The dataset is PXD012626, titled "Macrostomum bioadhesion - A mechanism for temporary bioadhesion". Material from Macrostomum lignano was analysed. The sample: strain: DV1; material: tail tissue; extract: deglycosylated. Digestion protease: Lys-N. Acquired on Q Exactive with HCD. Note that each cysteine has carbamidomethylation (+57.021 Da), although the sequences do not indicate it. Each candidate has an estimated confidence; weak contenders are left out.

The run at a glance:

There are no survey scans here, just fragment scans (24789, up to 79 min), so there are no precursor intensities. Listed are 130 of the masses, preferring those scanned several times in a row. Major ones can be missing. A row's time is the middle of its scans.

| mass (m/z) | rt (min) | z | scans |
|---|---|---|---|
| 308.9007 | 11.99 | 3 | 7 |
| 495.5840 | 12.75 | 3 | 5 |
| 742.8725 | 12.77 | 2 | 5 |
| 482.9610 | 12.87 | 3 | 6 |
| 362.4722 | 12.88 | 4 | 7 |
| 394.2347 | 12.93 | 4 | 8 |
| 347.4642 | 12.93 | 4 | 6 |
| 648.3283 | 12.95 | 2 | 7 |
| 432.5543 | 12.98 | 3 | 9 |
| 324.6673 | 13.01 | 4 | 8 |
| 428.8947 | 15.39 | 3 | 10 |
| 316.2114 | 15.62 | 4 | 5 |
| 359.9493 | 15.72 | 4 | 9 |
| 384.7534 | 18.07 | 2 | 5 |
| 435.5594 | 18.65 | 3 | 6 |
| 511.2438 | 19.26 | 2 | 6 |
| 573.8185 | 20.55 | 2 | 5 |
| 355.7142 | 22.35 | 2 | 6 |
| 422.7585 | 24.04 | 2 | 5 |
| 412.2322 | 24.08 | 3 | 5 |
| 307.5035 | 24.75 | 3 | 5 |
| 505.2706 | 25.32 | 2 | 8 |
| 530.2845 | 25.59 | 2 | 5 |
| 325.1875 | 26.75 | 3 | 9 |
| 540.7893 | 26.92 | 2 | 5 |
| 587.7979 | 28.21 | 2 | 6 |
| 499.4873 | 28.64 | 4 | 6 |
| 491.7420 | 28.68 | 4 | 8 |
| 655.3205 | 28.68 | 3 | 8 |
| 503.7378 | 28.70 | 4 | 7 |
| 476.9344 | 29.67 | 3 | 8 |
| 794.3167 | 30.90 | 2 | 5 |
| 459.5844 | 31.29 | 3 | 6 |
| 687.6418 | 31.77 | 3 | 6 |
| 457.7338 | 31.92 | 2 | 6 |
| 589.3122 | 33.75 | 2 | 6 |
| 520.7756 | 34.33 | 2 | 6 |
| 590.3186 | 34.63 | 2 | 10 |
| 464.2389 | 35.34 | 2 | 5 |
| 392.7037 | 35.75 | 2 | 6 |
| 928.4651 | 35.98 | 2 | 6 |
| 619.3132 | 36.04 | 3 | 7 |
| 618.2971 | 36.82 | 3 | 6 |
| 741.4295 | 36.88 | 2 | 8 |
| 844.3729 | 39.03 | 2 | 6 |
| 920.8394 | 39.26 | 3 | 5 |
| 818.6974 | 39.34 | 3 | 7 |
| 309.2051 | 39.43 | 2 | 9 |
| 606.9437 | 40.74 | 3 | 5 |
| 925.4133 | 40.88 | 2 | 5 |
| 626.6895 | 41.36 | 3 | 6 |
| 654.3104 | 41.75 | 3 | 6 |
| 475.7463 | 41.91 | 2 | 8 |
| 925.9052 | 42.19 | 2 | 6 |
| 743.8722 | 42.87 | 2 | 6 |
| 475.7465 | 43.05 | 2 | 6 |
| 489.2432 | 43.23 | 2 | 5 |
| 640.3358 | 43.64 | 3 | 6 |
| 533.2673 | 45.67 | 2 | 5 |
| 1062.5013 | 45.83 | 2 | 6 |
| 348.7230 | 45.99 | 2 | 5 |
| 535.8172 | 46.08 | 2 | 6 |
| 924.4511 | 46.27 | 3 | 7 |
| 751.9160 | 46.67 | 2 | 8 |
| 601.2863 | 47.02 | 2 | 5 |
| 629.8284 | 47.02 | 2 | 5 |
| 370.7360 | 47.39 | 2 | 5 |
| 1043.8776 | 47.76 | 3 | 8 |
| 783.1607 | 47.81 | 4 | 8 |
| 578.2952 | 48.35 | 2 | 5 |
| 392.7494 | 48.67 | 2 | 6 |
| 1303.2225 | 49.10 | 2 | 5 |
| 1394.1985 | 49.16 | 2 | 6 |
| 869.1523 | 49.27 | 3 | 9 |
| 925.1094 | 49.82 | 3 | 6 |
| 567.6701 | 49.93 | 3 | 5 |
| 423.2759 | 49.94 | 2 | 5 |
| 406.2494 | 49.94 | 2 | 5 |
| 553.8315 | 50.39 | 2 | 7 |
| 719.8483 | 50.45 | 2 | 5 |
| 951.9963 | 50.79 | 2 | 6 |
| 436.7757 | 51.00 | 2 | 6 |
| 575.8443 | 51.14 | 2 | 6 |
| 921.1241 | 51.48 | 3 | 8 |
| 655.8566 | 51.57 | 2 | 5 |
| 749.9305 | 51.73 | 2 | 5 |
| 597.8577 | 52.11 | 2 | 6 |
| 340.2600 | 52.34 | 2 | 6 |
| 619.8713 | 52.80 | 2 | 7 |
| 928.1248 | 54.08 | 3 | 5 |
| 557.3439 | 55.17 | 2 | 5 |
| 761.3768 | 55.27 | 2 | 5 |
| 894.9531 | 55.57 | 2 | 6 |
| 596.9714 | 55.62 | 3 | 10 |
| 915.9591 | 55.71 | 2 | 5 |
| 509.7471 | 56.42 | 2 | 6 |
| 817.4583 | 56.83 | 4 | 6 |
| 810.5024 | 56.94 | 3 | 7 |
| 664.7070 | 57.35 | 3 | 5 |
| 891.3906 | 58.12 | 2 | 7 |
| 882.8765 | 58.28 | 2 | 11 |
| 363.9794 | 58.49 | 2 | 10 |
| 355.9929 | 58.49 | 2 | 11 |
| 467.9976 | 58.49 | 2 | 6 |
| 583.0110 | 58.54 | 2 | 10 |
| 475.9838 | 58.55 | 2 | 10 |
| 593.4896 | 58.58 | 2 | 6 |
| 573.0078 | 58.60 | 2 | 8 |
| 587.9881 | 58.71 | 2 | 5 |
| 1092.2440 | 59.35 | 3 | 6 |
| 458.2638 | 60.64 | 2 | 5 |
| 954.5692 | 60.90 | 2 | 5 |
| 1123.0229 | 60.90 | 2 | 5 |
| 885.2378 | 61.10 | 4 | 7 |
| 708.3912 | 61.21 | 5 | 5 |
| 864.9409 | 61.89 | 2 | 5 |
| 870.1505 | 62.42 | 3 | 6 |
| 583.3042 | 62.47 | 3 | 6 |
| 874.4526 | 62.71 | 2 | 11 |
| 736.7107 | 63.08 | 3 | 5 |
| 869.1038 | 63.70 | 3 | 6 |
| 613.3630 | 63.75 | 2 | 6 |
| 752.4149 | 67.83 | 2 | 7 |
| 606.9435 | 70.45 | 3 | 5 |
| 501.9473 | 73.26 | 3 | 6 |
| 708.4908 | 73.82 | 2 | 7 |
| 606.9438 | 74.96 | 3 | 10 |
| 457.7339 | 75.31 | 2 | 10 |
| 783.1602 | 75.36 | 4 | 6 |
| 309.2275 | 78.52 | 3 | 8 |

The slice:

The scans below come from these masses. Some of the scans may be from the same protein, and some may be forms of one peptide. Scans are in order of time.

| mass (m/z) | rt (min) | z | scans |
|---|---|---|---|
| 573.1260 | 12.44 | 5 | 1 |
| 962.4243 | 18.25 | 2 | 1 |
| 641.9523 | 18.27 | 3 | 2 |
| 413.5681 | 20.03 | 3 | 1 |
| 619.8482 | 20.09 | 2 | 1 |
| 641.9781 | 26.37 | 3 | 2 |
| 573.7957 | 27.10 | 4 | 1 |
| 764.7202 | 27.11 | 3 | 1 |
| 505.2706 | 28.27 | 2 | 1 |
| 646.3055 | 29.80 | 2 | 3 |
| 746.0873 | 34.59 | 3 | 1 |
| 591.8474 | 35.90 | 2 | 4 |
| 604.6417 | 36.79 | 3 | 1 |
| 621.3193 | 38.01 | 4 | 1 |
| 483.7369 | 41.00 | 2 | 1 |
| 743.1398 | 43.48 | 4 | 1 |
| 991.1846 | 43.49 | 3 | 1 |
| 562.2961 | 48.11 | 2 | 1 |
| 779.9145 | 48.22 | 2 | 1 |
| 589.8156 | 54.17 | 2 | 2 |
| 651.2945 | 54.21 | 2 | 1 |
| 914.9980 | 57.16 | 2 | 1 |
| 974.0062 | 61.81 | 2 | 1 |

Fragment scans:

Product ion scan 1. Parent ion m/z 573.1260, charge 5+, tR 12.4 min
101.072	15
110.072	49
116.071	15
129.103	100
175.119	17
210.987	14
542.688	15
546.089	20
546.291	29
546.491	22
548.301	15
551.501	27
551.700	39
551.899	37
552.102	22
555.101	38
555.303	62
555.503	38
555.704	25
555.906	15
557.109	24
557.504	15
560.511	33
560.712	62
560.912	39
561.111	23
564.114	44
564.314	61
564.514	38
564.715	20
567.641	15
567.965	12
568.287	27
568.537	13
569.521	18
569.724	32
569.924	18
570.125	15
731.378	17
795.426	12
Proposed peptide: not identified

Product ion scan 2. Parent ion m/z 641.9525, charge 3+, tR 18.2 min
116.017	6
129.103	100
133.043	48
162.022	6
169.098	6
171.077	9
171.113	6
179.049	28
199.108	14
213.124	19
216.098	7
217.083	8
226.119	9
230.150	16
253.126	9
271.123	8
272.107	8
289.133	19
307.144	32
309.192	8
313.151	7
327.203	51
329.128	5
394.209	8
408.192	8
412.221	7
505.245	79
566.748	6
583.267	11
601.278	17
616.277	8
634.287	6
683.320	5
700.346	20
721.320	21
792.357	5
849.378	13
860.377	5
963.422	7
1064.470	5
Proposed peptide: KCPAGSVCTNGASEPTKC (prob. 0.99)
Source protein: Tyrosine-protein kinase ephrin type A/B receptor-like domain-containing protein (BOX15_Mlig000334g4, A0A267G763)
Fragment matches: y1 179.049, y2 307.144, y3 408.192, y4 505.245, y4^2 253.126, y5 634.287, y6 721.320, y7 792.357, y8 849.378, y9 963.422, y10 1064.470, b2 289.133, b6 601.278, b7 700.346, b8 860.377, b11^2 566.748, y5-H2O 616.277, b2-H2O 271.123, b2-NH3 272.107, b6-H2O 583.267, b7-NH3 683.320, int. PA 169.098, int. PT-CO 171.113, int. PT 199.108, int. TN 216.098, int. SE 217.083, int. PAG 226.119, int. TK 230.150, int. PTK-H2O 309.192, int. PAGS 313.151, int. PTK 327.203, int. CPA 329.128, int. PAGSV 412.221, immonium C(cam) 133.043

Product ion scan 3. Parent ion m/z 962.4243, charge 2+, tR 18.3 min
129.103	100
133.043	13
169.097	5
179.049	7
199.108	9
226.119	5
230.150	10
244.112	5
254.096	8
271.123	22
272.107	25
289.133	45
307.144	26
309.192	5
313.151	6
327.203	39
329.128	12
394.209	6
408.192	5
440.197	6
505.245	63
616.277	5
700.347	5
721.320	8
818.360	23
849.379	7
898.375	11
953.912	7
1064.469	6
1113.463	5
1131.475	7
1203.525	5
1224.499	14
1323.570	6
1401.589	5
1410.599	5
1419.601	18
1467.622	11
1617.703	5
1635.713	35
The same neutral mass as scan 2, in a different charge state and at about the same time. Recurring here: that scan's b7, y1, y2, y3, y4, y6, y8 and y10.
Proposed peptide: KCPAGSVCTNGASEPTKC (prob. 0.99)
Source protein: Tyrosine-protein kinase ephrin type A/B receptor-like domain-containing protein (BOX15_Mlig000334g4, A0A267G763)
Fragment matches: y1 179.049, y2 307.144, y3 408.192, y4 505.245, y6 721.320, y8 849.379, y10 1064.469, y11 1224.499, y12 1323.570, y13 1410.599, y14 1467.622, y16 1635.713, y16^2 818.360, y17^2 898.375, b2 289.133, b7 700.347, b12 1203.525, b14 1419.601, b16 1617.703, y5-H2O 616.277, b2-H2O 271.123, b2-NH3 272.107, b4-NH3 440.197, b14-H2O 1401.589, precursor-NH3^2 953.912, int. PA 169.097, int. PT 199.108, int. PAG 226.119, int. TK 230.150, int. PTK-H2O 309.192, int. PAGS 313.151, int. PTK 327.203, int. CPA 329.128, immonium C(cam) 133.043

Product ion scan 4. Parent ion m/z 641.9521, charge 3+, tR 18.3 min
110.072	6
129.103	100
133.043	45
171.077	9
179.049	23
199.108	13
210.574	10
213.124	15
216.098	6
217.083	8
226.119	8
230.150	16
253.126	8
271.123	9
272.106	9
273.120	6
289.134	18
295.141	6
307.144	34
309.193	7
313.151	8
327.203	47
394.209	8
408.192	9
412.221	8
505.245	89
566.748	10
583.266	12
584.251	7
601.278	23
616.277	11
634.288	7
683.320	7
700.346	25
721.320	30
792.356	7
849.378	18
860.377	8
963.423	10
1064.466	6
The same neutral mass as scan 3, in a different charge state and at about the same time. Recurring here: scan 3's b7, y1, y2, y3, y4, y6, y8 and y10.
Proposed peptide: KCPAGSVCTNGASEPTKC (prob. 0.99)
Source protein: Tyrosine-protein kinase ephrin type A/B receptor-like domain-containing protein (BOX15_Mlig000334g4, A0A267G763)
Fragment matches: y1 179.049, y2 307.144, y3 408.192, y4 505.245, y4^2 253.126, y5 634.288, y6 721.320, y7 792.356, y8 849.378, y9 963.423, y10 1064.466, b2 289.134, b6 601.278, b7 700.346, b8 860.377, b11^2 566.748, y5-H2O 616.277, b2-H2O 271.123, b2-NH3 272.106, b6-H2O 583.266, b6-NH3 584.251, b7-NH3 683.320, int. PT 199.108, int. TN 216.098, int. SE 217.083, int. PAG 226.119, int. TK 230.150, int. TNG 273.120, int. PTK-H2O 309.193, int. PAGS 313.151, int. PTK 327.203, int. PAGSV 412.221, immonium C(cam) 133.043

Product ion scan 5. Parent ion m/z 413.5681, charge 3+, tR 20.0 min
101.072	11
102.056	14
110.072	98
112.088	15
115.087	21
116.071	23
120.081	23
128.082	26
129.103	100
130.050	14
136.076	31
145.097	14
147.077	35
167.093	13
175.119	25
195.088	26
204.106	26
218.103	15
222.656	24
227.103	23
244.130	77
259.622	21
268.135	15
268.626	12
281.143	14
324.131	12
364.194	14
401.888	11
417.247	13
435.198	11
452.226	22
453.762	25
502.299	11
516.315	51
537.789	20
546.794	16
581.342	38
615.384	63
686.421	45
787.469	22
Proposed peptide: KEGHTAVVREL (prob. 0.99)
Source protein: ANK_REP_REGION domain-containing protein (BOX15_Mlig001678g5, A0A267H5D2)
Fragment matches: y3 417.247, y4 516.315, y5 615.384, y6 686.421, y7 787.469, b4 452.226, y8-H2O^2 453.762, y10-H2O^2 546.794, b4-NH3 435.198, b4-NH3^2 218.103, b5-H2O^2 268.135, b5-NH3^2 268.626, int. EGH 324.131, immonium E 102.056, immonium H 110.072, immonium R-NH3 112.088

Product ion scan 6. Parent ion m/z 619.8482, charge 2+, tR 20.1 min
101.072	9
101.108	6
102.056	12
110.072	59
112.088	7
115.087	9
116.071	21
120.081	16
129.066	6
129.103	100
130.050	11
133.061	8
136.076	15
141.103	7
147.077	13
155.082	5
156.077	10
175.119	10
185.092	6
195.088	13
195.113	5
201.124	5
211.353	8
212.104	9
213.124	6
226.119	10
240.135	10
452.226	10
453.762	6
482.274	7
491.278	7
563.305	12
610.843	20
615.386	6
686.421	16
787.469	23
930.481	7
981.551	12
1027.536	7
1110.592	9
Same neutral mass as scan 5, at another charge and at about the same time. Recurring here: scan 5's b4, y5, y6 and y7.
Proposed peptide: KEGHTAVVREL (prob. 0.99)
Source protein: ANK_REP_REGION domain-containing protein (BOX15_Mlig001678g5, A0A267H5D2)
Fragment matches: y5 615.386, y6 686.421, y7 787.469, y9 981.551, y9^2 491.278, y10 1110.592, b4 452.226, y8-H2O^2 453.762, y9-H2O^2 482.274, b2-H2O 240.135, a1 101.108, precursor-H2O^2 610.843, immonium E 102.056, immonium H 110.072, immonium R-NH3 112.088

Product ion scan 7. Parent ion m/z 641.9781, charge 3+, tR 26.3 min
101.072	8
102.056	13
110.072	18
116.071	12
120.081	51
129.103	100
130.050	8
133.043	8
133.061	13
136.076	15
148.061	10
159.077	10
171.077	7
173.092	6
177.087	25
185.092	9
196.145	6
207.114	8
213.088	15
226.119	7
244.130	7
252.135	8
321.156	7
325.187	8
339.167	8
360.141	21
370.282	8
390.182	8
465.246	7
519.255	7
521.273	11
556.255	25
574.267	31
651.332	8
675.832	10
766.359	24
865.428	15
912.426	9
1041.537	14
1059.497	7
Proposed peptide: KCTPSPPGSFVDKTGSTSA (prob. 0.90)
Source protein: Tyrosine-protein kinase ephrin type A/B receptor-like domain-containing protein (BOX15_Mlig000334g4, A0A267G763)
Fragment matches: y2 177.087, y7 651.332, y8 766.359, y9 865.428, y14^2 675.832, b3 390.182, b5 574.267, b9 912.426, b10 1059.497, y2-H2O 159.077, b5-H2O 556.255, int. PPG 252.135, int. SPPG 339.167, immonium F 120.081, immonium C(cam) 133.043

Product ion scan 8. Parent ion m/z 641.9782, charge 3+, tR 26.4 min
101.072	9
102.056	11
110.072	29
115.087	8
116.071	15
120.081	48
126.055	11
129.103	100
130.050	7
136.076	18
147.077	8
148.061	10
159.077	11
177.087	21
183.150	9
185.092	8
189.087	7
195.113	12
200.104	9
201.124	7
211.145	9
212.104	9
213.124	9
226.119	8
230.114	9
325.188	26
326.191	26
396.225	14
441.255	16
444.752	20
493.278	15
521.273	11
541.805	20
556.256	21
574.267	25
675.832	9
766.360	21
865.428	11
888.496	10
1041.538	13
The same precursor as scan 7 and at about the same time. Shared peaks include scan 7's b5, y2, y8, y9 and y14^2.
Proposed peptide: KCTPSPPGSFVDKTGSTSA (prob. 0.60) or another sequence or form (prob. 0.40)
Source protein: Tyrosine-protein kinase ephrin type A/B receptor-like domain-containing protein (BOX15_Mlig000334g4, A0A267G763), if the peptide is right
Fragment matches: y2 177.087, y8 766.360, y9 865.428, y14^2 675.832, b5 574.267, y2-H2O 159.077, b5-H2O 556.256, immonium F 120.081

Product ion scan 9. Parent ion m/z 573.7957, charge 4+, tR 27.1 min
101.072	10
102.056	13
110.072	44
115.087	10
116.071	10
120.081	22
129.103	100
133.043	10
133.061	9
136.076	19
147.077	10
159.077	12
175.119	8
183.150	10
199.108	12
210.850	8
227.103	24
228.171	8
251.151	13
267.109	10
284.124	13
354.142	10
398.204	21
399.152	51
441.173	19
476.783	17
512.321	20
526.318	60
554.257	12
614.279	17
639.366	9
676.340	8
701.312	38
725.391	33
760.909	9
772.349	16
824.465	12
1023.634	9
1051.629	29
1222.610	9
Proposed peptide: KVIETRGPAVPEGDAASSEHLE (prob. 0.90)
Source protein: B30.2/SPRY domain-containing protein (A0A1I8IMI9)
Fragment matches: y3 398.204, y5 614.279, y6 701.312, y7 772.349, b2 228.171, b9^2 476.783, b10 1051.629, b10^2 526.318, b12^2 639.366, b14^2 725.391, b15^2 760.909, a10 1023.634, int. PEG 284.124, int. SEH 354.142, int. PEGD 399.152, int. SSEH 441.173, immonium E 102.056, immonium H 110.072

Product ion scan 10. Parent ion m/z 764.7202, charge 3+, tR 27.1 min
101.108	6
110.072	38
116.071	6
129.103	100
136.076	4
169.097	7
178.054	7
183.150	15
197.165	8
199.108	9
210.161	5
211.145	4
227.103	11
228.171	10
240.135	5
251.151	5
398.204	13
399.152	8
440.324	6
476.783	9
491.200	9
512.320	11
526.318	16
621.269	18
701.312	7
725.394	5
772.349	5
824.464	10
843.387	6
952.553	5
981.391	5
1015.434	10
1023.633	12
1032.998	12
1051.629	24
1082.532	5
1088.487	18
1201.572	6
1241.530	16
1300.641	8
The same neutral mass as scan 9, in a different charge state and at about the same time. Shared peaks include that scan's b2, b9^2, b10, b10^2, b14^2, y3, y6 and y7.
Proposed peptide: KVIETRGPAVPEGDAASSEHLE (prob. 0.90)
Source protein: B30.2/SPRY domain-containing protein (A0A1I8IMI9)
Fragment matches: y3 398.204, y6 701.312, y7 772.349, y8 843.387, y10 1015.434, y12 1241.530, y12^2 621.269, y20^2 1032.998, y21^2 1082.532, b2 228.171, b9 952.553, b9^2 476.783, b10 1051.629, b10^2 526.318, b14^2 725.394, b2-H2O 210.161, b2-NH3 211.145, a1 101.108, a10 1023.633, int. PA 169.097, int. PE-CO 199.108, int. PE 227.103, int. HL 251.151, int. PEGD 399.152, immonium H 110.072

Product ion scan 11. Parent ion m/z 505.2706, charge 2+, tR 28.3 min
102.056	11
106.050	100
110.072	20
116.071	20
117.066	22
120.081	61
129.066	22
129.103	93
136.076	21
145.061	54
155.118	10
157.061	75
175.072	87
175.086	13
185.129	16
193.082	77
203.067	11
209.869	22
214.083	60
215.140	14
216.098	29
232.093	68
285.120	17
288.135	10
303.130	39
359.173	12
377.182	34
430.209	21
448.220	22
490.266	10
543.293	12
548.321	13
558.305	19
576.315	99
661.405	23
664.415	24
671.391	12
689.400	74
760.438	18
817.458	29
Proposed peptide: KAGTFAIAGSS (prob. 0.99)
Source protein: Tyrosine-protein kinase ephrin type A/B receptor-like domain-containing protein (BOX15_Mlig000334g4, A0A267G763)
Fragment matches: y1 106.050, y2 193.082, b6 576.315, b7 689.400, b8 760.438, b9 817.458, y2-H2O 175.072, y3-H2O 232.093, y4-H2O 303.130, b6-H2O 558.305, b7-H2O 671.391, a6 548.321, a7 661.405, int. GS-CO 117.066, int. AG 129.066, int. GS 145.061, int. AI 185.129, int. AGS 216.098, int. AGTF 377.182, immonium F 120.081

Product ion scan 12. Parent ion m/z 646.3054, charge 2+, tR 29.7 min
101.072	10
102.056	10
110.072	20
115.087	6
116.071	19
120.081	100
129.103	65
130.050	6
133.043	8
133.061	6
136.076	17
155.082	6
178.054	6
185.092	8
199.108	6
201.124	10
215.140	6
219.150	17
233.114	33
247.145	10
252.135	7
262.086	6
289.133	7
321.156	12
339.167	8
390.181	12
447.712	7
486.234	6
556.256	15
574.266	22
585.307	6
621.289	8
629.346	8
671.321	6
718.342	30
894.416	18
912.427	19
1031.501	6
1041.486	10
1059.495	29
Against scan 7, this peptide measures about 632.32 Da lighter. Shared peaks include scan 7's b3, b5, b9 and b10. Shifted by that mass: that scan's y9 to 233.114 (y2 here).
Proposed peptide: KCTPSPPGSFVD (prob. 0.99)
Source protein: Tyrosine-protein kinase ephrin type A/B receptor-like domain-containing protein (BOX15_Mlig000334g4, A0A267G763)
Fragment matches: y2 233.114, y6 621.289, y7 718.342, b2 289.133, b3 390.181, b5 574.266, b6 671.321, b9 912.427, b10 1059.495, b5-H2O 556.256, b9-H2O 894.416, b9-H2O^2 447.712, b10-H2O 1041.486, a10 1031.501, int. PG 155.082, int. PS 185.092, int. TP 199.108, int. FV-CO 219.150, int. FV 247.145, int. PPG 252.135, int. CT 262.086, int. SPPG 339.167, int. PPGSF 486.234, int. PPGSFV 585.307, immonium F 120.081, immonium C(cam) 133.043

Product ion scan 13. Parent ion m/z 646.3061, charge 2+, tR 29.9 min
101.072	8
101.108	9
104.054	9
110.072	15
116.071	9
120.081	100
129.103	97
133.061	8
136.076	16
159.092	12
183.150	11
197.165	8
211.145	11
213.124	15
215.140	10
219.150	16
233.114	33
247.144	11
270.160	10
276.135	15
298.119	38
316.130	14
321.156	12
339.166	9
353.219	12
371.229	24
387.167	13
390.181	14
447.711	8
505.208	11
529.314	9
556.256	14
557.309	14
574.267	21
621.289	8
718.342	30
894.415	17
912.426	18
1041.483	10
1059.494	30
Same precursor as scan 12 and at about the same time. Recurring here: scan 12's b3, b5, b9, b10, y2, y6 and y7.
Proposed peptide: KCTPSPPGSFVD (prob. 0.90)
Source protein: Tyrosine-protein kinase ephrin type A/B receptor-like domain-containing protein (BOX15_Mlig000334g4, A0A267G763)
Fragment matches: y2 233.114, y6 621.289, y7 718.342, b3 390.181, b5 574.267, b9 912.426, b10 1059.494, b5-H2O 556.256, b9-H2O 894.415, b9-H2O^2 447.711, b10-H2O 1041.483, a1 101.108, int. FV-CO 219.150, int. FV 247.144, int. SPPG 339.166, immonium F 120.081

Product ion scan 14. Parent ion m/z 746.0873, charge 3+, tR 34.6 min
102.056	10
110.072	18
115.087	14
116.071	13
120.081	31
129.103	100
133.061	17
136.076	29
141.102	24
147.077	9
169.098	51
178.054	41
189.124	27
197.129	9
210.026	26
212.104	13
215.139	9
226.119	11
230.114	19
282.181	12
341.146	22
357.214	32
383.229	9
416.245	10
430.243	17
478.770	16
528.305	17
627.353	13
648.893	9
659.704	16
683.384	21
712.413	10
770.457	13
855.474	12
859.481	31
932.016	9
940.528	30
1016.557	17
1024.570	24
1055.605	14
Proposed peptide: KENRLAFPVKIKDPNEPAIG (prob. 0.90)
Source protein: ANK_REP_REGION domain-containing protein (BOX15_Mlig001678g5, A0A267H5D2)
Fragment matches: y2 189.124, y4 357.214, b6 712.413, b7 859.481, b7^2 430.243, b8^2 478.770, b9 1055.605, b9^2 528.305, b11^2 648.893, b13^2 770.457, b16^2 940.528, b18^2 1024.570, b16-NH3^2 932.016, int. PAI 282.181, int. PNE 341.146, immonium E 102.056, immonium F 120.081

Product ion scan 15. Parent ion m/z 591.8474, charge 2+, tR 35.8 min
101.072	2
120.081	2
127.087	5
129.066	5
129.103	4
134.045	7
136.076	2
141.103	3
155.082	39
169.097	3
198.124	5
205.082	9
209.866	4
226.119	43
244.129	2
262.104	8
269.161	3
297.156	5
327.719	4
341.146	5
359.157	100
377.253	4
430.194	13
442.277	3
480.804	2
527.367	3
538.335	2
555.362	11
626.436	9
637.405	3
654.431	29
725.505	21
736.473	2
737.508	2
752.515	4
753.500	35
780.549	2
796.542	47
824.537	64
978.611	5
Proposed peptide: KALLRELPQD (prob. 0.40) or another sequence or form (prob. 0.60)
Source protein: RNA-dependent RNA polymerase (A0A1I8JQW4), if the peptide is right
Fragment matches: y1 134.045, y2 262.104, y3 359.157, b7 824.537, y3-H2O 341.146, a7 796.542, immonium Q 101.072

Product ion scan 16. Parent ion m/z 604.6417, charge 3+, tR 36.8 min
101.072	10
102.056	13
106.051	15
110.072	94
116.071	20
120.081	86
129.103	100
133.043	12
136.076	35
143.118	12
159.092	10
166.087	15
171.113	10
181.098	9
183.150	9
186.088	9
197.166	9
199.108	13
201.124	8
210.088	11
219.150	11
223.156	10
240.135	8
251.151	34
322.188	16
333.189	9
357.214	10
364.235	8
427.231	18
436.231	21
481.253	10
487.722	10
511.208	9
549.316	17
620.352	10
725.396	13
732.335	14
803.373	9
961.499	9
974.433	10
Proposed peptide: KIDTCNANGLNALHLAS (prob. 0.90)
Source protein: ANK_REP_REGION domain-containing protein (BOX15_Mlig001678g5, A0A267H5D2)
Fragment matches: y1 106.051, y4 427.231, y7 725.396, b3 357.214, b6 732.335, b7 803.373, b9 974.433, b9^2 487.722, int. ALH 322.188, int. LHL 364.235, int. NALH 436.231, immonium H 110.072, immonium C(cam) 133.043

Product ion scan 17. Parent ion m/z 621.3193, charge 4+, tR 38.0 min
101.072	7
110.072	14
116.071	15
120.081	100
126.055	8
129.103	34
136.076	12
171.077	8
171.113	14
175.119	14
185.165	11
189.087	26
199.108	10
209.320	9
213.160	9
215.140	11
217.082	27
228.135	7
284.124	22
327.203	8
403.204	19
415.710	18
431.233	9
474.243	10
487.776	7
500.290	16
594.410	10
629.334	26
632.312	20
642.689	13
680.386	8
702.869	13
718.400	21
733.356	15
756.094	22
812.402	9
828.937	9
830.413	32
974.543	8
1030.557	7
Proposed peptide: KELGPAHQLPADFFTPTGTAGGNR (prob. 0.90)
Source protein: B30.2/SPRY domain-containing protein (A0A1I8IMI9)
Fragment matches: y1 175.119, y4 403.204, y5 474.243, y7 632.312, y8 733.356, y9 830.413, y9^2 415.710, b8^2 431.233, b9 974.543, b9^2 487.776, b12^2 629.334, b13^2 702.869, y9-H2O 812.402, int. LG 171.113, int. TP 199.108, int. PAD 284.124, immonium Q 101.072, immonium H 110.072, immonium F 120.081

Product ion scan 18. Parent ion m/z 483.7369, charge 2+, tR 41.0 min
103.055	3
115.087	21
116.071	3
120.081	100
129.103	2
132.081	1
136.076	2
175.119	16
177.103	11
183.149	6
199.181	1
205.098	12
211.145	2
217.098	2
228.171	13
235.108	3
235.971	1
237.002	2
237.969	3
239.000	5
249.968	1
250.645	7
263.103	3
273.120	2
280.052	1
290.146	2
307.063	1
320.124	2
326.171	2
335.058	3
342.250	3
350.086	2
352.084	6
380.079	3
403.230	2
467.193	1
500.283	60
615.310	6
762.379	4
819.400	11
Proposed peptide: unassigned

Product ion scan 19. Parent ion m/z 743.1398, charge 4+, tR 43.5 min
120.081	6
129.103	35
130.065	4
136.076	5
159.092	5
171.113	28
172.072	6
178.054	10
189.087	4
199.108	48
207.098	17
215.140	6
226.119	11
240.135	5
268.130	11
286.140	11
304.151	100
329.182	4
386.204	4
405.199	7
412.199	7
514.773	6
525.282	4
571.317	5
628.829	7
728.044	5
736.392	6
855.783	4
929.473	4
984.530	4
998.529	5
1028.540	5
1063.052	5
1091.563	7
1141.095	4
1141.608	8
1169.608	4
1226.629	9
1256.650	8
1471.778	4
Proposed peptide: KAESREVEVLDSKPQWIEGVGNLTPTS (prob. 0.99)
Source protein: ANK_REP_REGION domain-containing protein (BOX15_Mlig001678g5, A0A267H5D2)
Fragment matches: y2 207.098, y3 304.151, y4 405.199, b3 329.182, b8 929.473, b9 1028.540, b9^2 514.773, b10^2 571.317, b11 1256.650, b11^2 628.829, b13 1471.778, b13^2 736.392, b17^2 998.529, b18^2 1063.052, b19^2 1091.563, b19^3 728.044, b20^2 1141.095, b21^2 1169.608, b22^2 1226.629, b23^3 855.783, y2-H2O 189.087, y3-H2O 286.140, int. TP-CO 171.113, int. GN 172.072, int. TP 199.108, int. LT 215.140, int. PQ 226.119, int. GNLT 386.204, int. PQW 412.199, int. PQWI 525.282, immonium W 159.092

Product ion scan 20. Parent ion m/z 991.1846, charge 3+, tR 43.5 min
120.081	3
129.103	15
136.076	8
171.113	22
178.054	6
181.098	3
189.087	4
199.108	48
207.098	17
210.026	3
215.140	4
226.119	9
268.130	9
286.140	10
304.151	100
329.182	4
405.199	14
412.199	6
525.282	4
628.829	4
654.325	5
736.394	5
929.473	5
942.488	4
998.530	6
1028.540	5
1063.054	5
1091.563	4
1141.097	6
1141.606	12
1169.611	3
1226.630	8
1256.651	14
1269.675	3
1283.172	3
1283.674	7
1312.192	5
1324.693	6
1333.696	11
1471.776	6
Proposed peptide: KAESREVEVLDSKPQWIEGVGNLTPTS via the M+2 peak (prob. 0.99)
Source protein: ANK_REP_REGION domain-containing protein (BOX15_Mlig001678g5, A0A267H5D2)
Fragment matches: y2 207.098, y3 304.151, y4 405.199, b3 329.182, b8 929.473, b9 1028.540, b11 1256.651, b11^2 628.829, b13 1471.776, b13^2 736.394, b17^2 998.530, b18^2 1063.054, b19^2 1091.563, b20^2 1141.097, b21^2 1169.611, b22^2 1226.630, b23^2 1283.172, b24^2 1333.696, y2-H2O 189.087, y3-H2O 286.140, b24-H2O^2 1324.693, int. TP-CO 171.113, int. TP-H2O 181.098, int. TP 199.108, int. LT 215.140, int. PQ 226.119, int. PQW 412.199, int. PQWI 525.282, int. PQWIE 654.325, b20^2+i 1141.606, b23^2+i 1283.674

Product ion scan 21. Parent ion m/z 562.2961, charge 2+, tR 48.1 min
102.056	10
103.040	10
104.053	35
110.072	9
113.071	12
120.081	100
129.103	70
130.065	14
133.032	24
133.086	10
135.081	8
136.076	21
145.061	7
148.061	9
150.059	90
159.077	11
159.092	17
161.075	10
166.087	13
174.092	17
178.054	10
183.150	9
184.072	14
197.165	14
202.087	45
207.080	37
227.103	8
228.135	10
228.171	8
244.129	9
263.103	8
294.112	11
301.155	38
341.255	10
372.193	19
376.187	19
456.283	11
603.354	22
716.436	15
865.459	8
Proposed peptide: KVLDFLNSGM (prob. 0.99)
Source protein: ANK_REP_REGION domain-containing protein (BOX15_Mlig001678g5, A0A267H5D2)
Fragment matches: y1 150.059, y2 207.080, y3 294.112, b2 228.171, b3 341.255, b4 456.283, b5 603.354, b6 716.436, int. SG 145.061, int. LN 228.135, int. DF 263.103, int. LDF 376.187, immonium M 104.053, immonium F 120.081

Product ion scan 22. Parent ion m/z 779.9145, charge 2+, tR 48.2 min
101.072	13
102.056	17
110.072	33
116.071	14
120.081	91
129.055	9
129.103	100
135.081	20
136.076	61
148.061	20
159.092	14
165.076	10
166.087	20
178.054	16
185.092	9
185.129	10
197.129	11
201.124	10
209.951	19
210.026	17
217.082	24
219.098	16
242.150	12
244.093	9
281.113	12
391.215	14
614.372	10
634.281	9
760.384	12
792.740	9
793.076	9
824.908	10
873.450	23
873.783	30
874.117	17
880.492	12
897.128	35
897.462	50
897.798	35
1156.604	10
Proposed peptide: KCVLIVEAENLAAE (prob. 0.85) or another sequence or form (prob. 0.15)
Source protein: Uncharacterized protein (BOX15_Mlig031753g3, A0A267G872)
Fragment matches: y1 148.061, y2 219.098, b5 614.372, b10 1156.604, immonium E 102.056

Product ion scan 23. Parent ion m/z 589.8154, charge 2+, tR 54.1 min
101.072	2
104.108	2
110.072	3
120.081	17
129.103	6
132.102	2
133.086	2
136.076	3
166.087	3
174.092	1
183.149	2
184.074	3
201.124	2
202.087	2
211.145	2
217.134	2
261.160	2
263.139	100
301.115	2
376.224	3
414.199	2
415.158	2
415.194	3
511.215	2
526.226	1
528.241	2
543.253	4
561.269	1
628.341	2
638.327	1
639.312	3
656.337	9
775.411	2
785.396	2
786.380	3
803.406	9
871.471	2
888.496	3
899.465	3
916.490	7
Proposed peptide: KNGDQLFLPF (prob. 0.99)
Source protein: ANK_REP_REGION domain-containing protein (BOX15_Mlig001678g5, A0A267H5D2)
Fragment matches: y1 166.087, y2 263.139, y3 376.224, b4 415.194, b5 543.253, b6 656.337, b7 803.406, b8 916.490, b5-NH3 526.226, b6-H2O 638.327, b6-NH3 639.312, b7-H2O 785.396, b7-NH3 786.380, b8-NH3 899.465, a6 628.341, a7 775.411, a8 888.496, int. LP-CO 183.149, int. LP 211.145, int. LF 261.160, int. GDQ 301.115, int. GDQL 414.199, int. NGDQ 415.158, immonium Q 101.072, immonium F 120.081

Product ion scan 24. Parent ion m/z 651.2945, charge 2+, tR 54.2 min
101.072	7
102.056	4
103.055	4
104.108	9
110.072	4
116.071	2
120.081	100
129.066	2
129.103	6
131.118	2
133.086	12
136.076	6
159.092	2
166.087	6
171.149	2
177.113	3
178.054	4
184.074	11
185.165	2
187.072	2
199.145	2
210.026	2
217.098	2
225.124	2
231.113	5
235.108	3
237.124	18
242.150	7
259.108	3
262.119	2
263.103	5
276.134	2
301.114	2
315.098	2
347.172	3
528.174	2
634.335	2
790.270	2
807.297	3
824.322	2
Proposed peptide: FDFNNGELQFA (prob. 0.70) or another sequence or form (prob. 0.30)
Source protein: B30.2/SPRY domain-containing protein (A0A1I8IMI9), if the peptide is right
Fragment matches: y2 237.124, b2 263.103, b7 824.322, y3-H2O 347.172, b7-NH3 807.297, a2 235.108, int. GE 187.072, int. LQ 242.150, int. FN 262.119, int. QF 276.134, int. NGE 301.114, immonium Q 101.072, immonium E 102.056, immonium F 120.081

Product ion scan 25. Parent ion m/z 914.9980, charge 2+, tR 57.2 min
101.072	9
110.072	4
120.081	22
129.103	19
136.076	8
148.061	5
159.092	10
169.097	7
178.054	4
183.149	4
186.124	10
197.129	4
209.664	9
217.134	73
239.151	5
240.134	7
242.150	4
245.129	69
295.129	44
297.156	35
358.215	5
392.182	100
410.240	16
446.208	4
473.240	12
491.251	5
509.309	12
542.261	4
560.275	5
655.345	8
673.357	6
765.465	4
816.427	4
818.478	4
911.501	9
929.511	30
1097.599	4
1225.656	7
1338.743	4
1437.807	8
Proposed peptide: KQPFIDSIPAQLVPFE (prob. 0.75) or another sequence or form (prob. 0.25)
Fragment matches: y1 148.061, y2 295.129, y3 392.182, y4 491.251, b7 816.427, b8 929.511, b10 1097.599, b11 1225.656, b12 1338.743, b13 1437.807, y4-H2O 473.240, b2-H2O 239.151, b2-NH3 240.134, b8-H2O 911.501, int. PA 169.097, int. VP 197.129, int. PF-CO 217.134, int. QL 242.150, int. PF 245.129, int. PAQ 297.156, int. PFI 358.215, int. IPAQ 410.240, int. PAQLV 509.309, int. PFIDS 560.275, int. PFIDSI 673.357, immonium Q 101.072, immonium F 120.081

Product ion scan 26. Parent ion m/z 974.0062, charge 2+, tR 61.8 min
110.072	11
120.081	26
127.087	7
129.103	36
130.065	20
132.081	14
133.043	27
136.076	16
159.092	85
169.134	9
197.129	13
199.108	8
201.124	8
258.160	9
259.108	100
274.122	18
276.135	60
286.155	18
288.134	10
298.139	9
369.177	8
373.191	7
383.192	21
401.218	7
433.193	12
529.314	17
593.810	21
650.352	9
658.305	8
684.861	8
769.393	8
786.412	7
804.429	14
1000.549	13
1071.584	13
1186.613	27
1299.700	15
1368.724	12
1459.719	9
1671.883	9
Proposed peptide: KTWITSSPVADLCLVWA (prob. 0.99)
Source protein: glutaryl-CoA dehydrogenase (ETF) (BOX15_Mlig034568g1, A0A267G0B9)
Fragment matches: y2 276.135, b4 529.314, b7 804.429, b9 1000.549, b10 1071.584, b11 1186.613, b11^2 593.810, b12 1299.700, b12^2 650.352, b13 1459.719, b15 1671.883, b7-H2O 786.412, int. CLV 373.191, int. PVAD 383.192, int. TWI 401.218, immonium C(cam) 133.043, immonium W 159.092

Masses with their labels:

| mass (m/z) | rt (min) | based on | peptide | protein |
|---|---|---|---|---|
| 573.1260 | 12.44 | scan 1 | unknown | - |
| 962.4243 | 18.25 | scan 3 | KCPAGSVCTNGASEPTKC | Tyrosine-protein kinase ephrin type A/B receptor-like domain-containing protein (A0A267G763) |
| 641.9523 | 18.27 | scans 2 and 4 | KCPAGSVCTNGASEPTKC | Tyrosine-protein kinase ephrin type A/B receptor-like domain-containing protein (A0A267G763) |
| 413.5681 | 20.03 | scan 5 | KEGHTAVVREL | ANK_REP_REGION domain-containing protein (A0A267H5D2) |
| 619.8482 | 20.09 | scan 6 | KEGHTAVVREL | ANK_REP_REGION domain-containing protein (A0A267H5D2) |
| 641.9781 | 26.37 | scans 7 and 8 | KCTPSPPGSFVDKTGSTSA | Tyrosine-protein kinase ephrin type A/B receptor-like domain-containing protein (A0A267G763) |
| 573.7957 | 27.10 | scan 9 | KVIETRGPAVPEGDAASSEHLE | B30.2/SPRY domain-containing protein (A0A1I8IMI9) |
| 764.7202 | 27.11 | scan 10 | KVIETRGPAVPEGDAASSEHLE | B30.2/SPRY domain-containing protein (A0A1I8IMI9) |
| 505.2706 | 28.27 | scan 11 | KAGTFAIAGSS | Tyrosine-protein kinase ephrin type A/B receptor-like domain-containing protein (A0A267G763) |
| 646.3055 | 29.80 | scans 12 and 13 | KCTPSPPGSFVD | Tyrosine-protein kinase ephrin type A/B receptor-like domain-containing protein (A0A267G763) |
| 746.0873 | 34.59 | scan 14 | KENRLAFPVKIKDPNEPAIG | ANK_REP_REGION domain-containing protein (A0A267H5D2) |
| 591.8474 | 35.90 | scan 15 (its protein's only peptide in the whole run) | KALLRELPQD (only a guess) | RNA-dependent RNA polymerase (A0A1I8JQW4), if the peptide is right (rests on one peptide) |
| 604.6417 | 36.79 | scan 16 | KIDTCNANGLNALHLAS | ANK_REP_REGION domain-containing protein (A0A267H5D2) |
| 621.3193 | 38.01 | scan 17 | KELGPAHQLPADFFTPTGTAGGNR | B30.2/SPRY domain-containing protein (A0A1I8IMI9) |
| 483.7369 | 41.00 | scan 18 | unknown | - |
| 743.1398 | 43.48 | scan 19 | KAESREVEVLDSKPQWIEGVGNLTPTS | ANK_REP_REGION domain-containing protein (A0A267H5D2) |
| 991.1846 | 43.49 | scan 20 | KAESREVEVLDSKPQWIEGVGNLTPTS via the M+2 peak | ANK_REP_REGION domain-containing protein (A0A267H5D2) |
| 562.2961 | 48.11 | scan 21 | KVLDFLNSGM | ANK_REP_REGION domain-containing protein (A0A267H5D2) |
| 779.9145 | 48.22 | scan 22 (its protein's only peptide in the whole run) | KCVLIVEAENLAAE | Uncharacterized protein (A0A267G872) (rests on one peptide) |
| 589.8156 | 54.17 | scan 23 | KNGDQLFLPF | ANK_REP_REGION domain-containing protein (A0A267H5D2) |
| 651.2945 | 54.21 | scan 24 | FDFNNGELQFA (uncertain) | B30.2/SPRY domain-containing protein (A0A1I8IMI9), if the peptide is right |
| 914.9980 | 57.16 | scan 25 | KQPFIDSIPAQLVPFE (uncertain) | - |
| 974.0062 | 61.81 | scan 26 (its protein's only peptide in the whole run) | KTWITSSPVADLCLVWA | glutaryl-CoA dehydrogenase (ETF) (A0A267G0B9) (rests on one peptide) |

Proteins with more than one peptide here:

- Scans 2, 3, 4, 7, 11, 12 and 13: 4 peptides of Tyrosine-protein kinase ephrin type A/B receptor-like domain-containing protein (BOX15_Mlig000334g4, A0A267G763). These scans cover residues 21-50 and 118-135 of its 1063 residues. Scan 8 may belong here too.
- Scans 5, 6, 14, 16, 19, 20, 21 and 23: 6 peptides of ANK_REP_REGION domain-containing protein (BOX15_Mlig001678g5, A0A267H5D2). These scans cover residues 34-71, 1454-1490 and 1494-1513 of its 1984 residues.
- Scans 9, 10 and 17: 2 peptides of B30.2/SPRY domain-containing protein (A0A1I8IMI9). These scans cover residues 461-484 and 889-910 of its 1420 residues. Scan 24 may belong here too.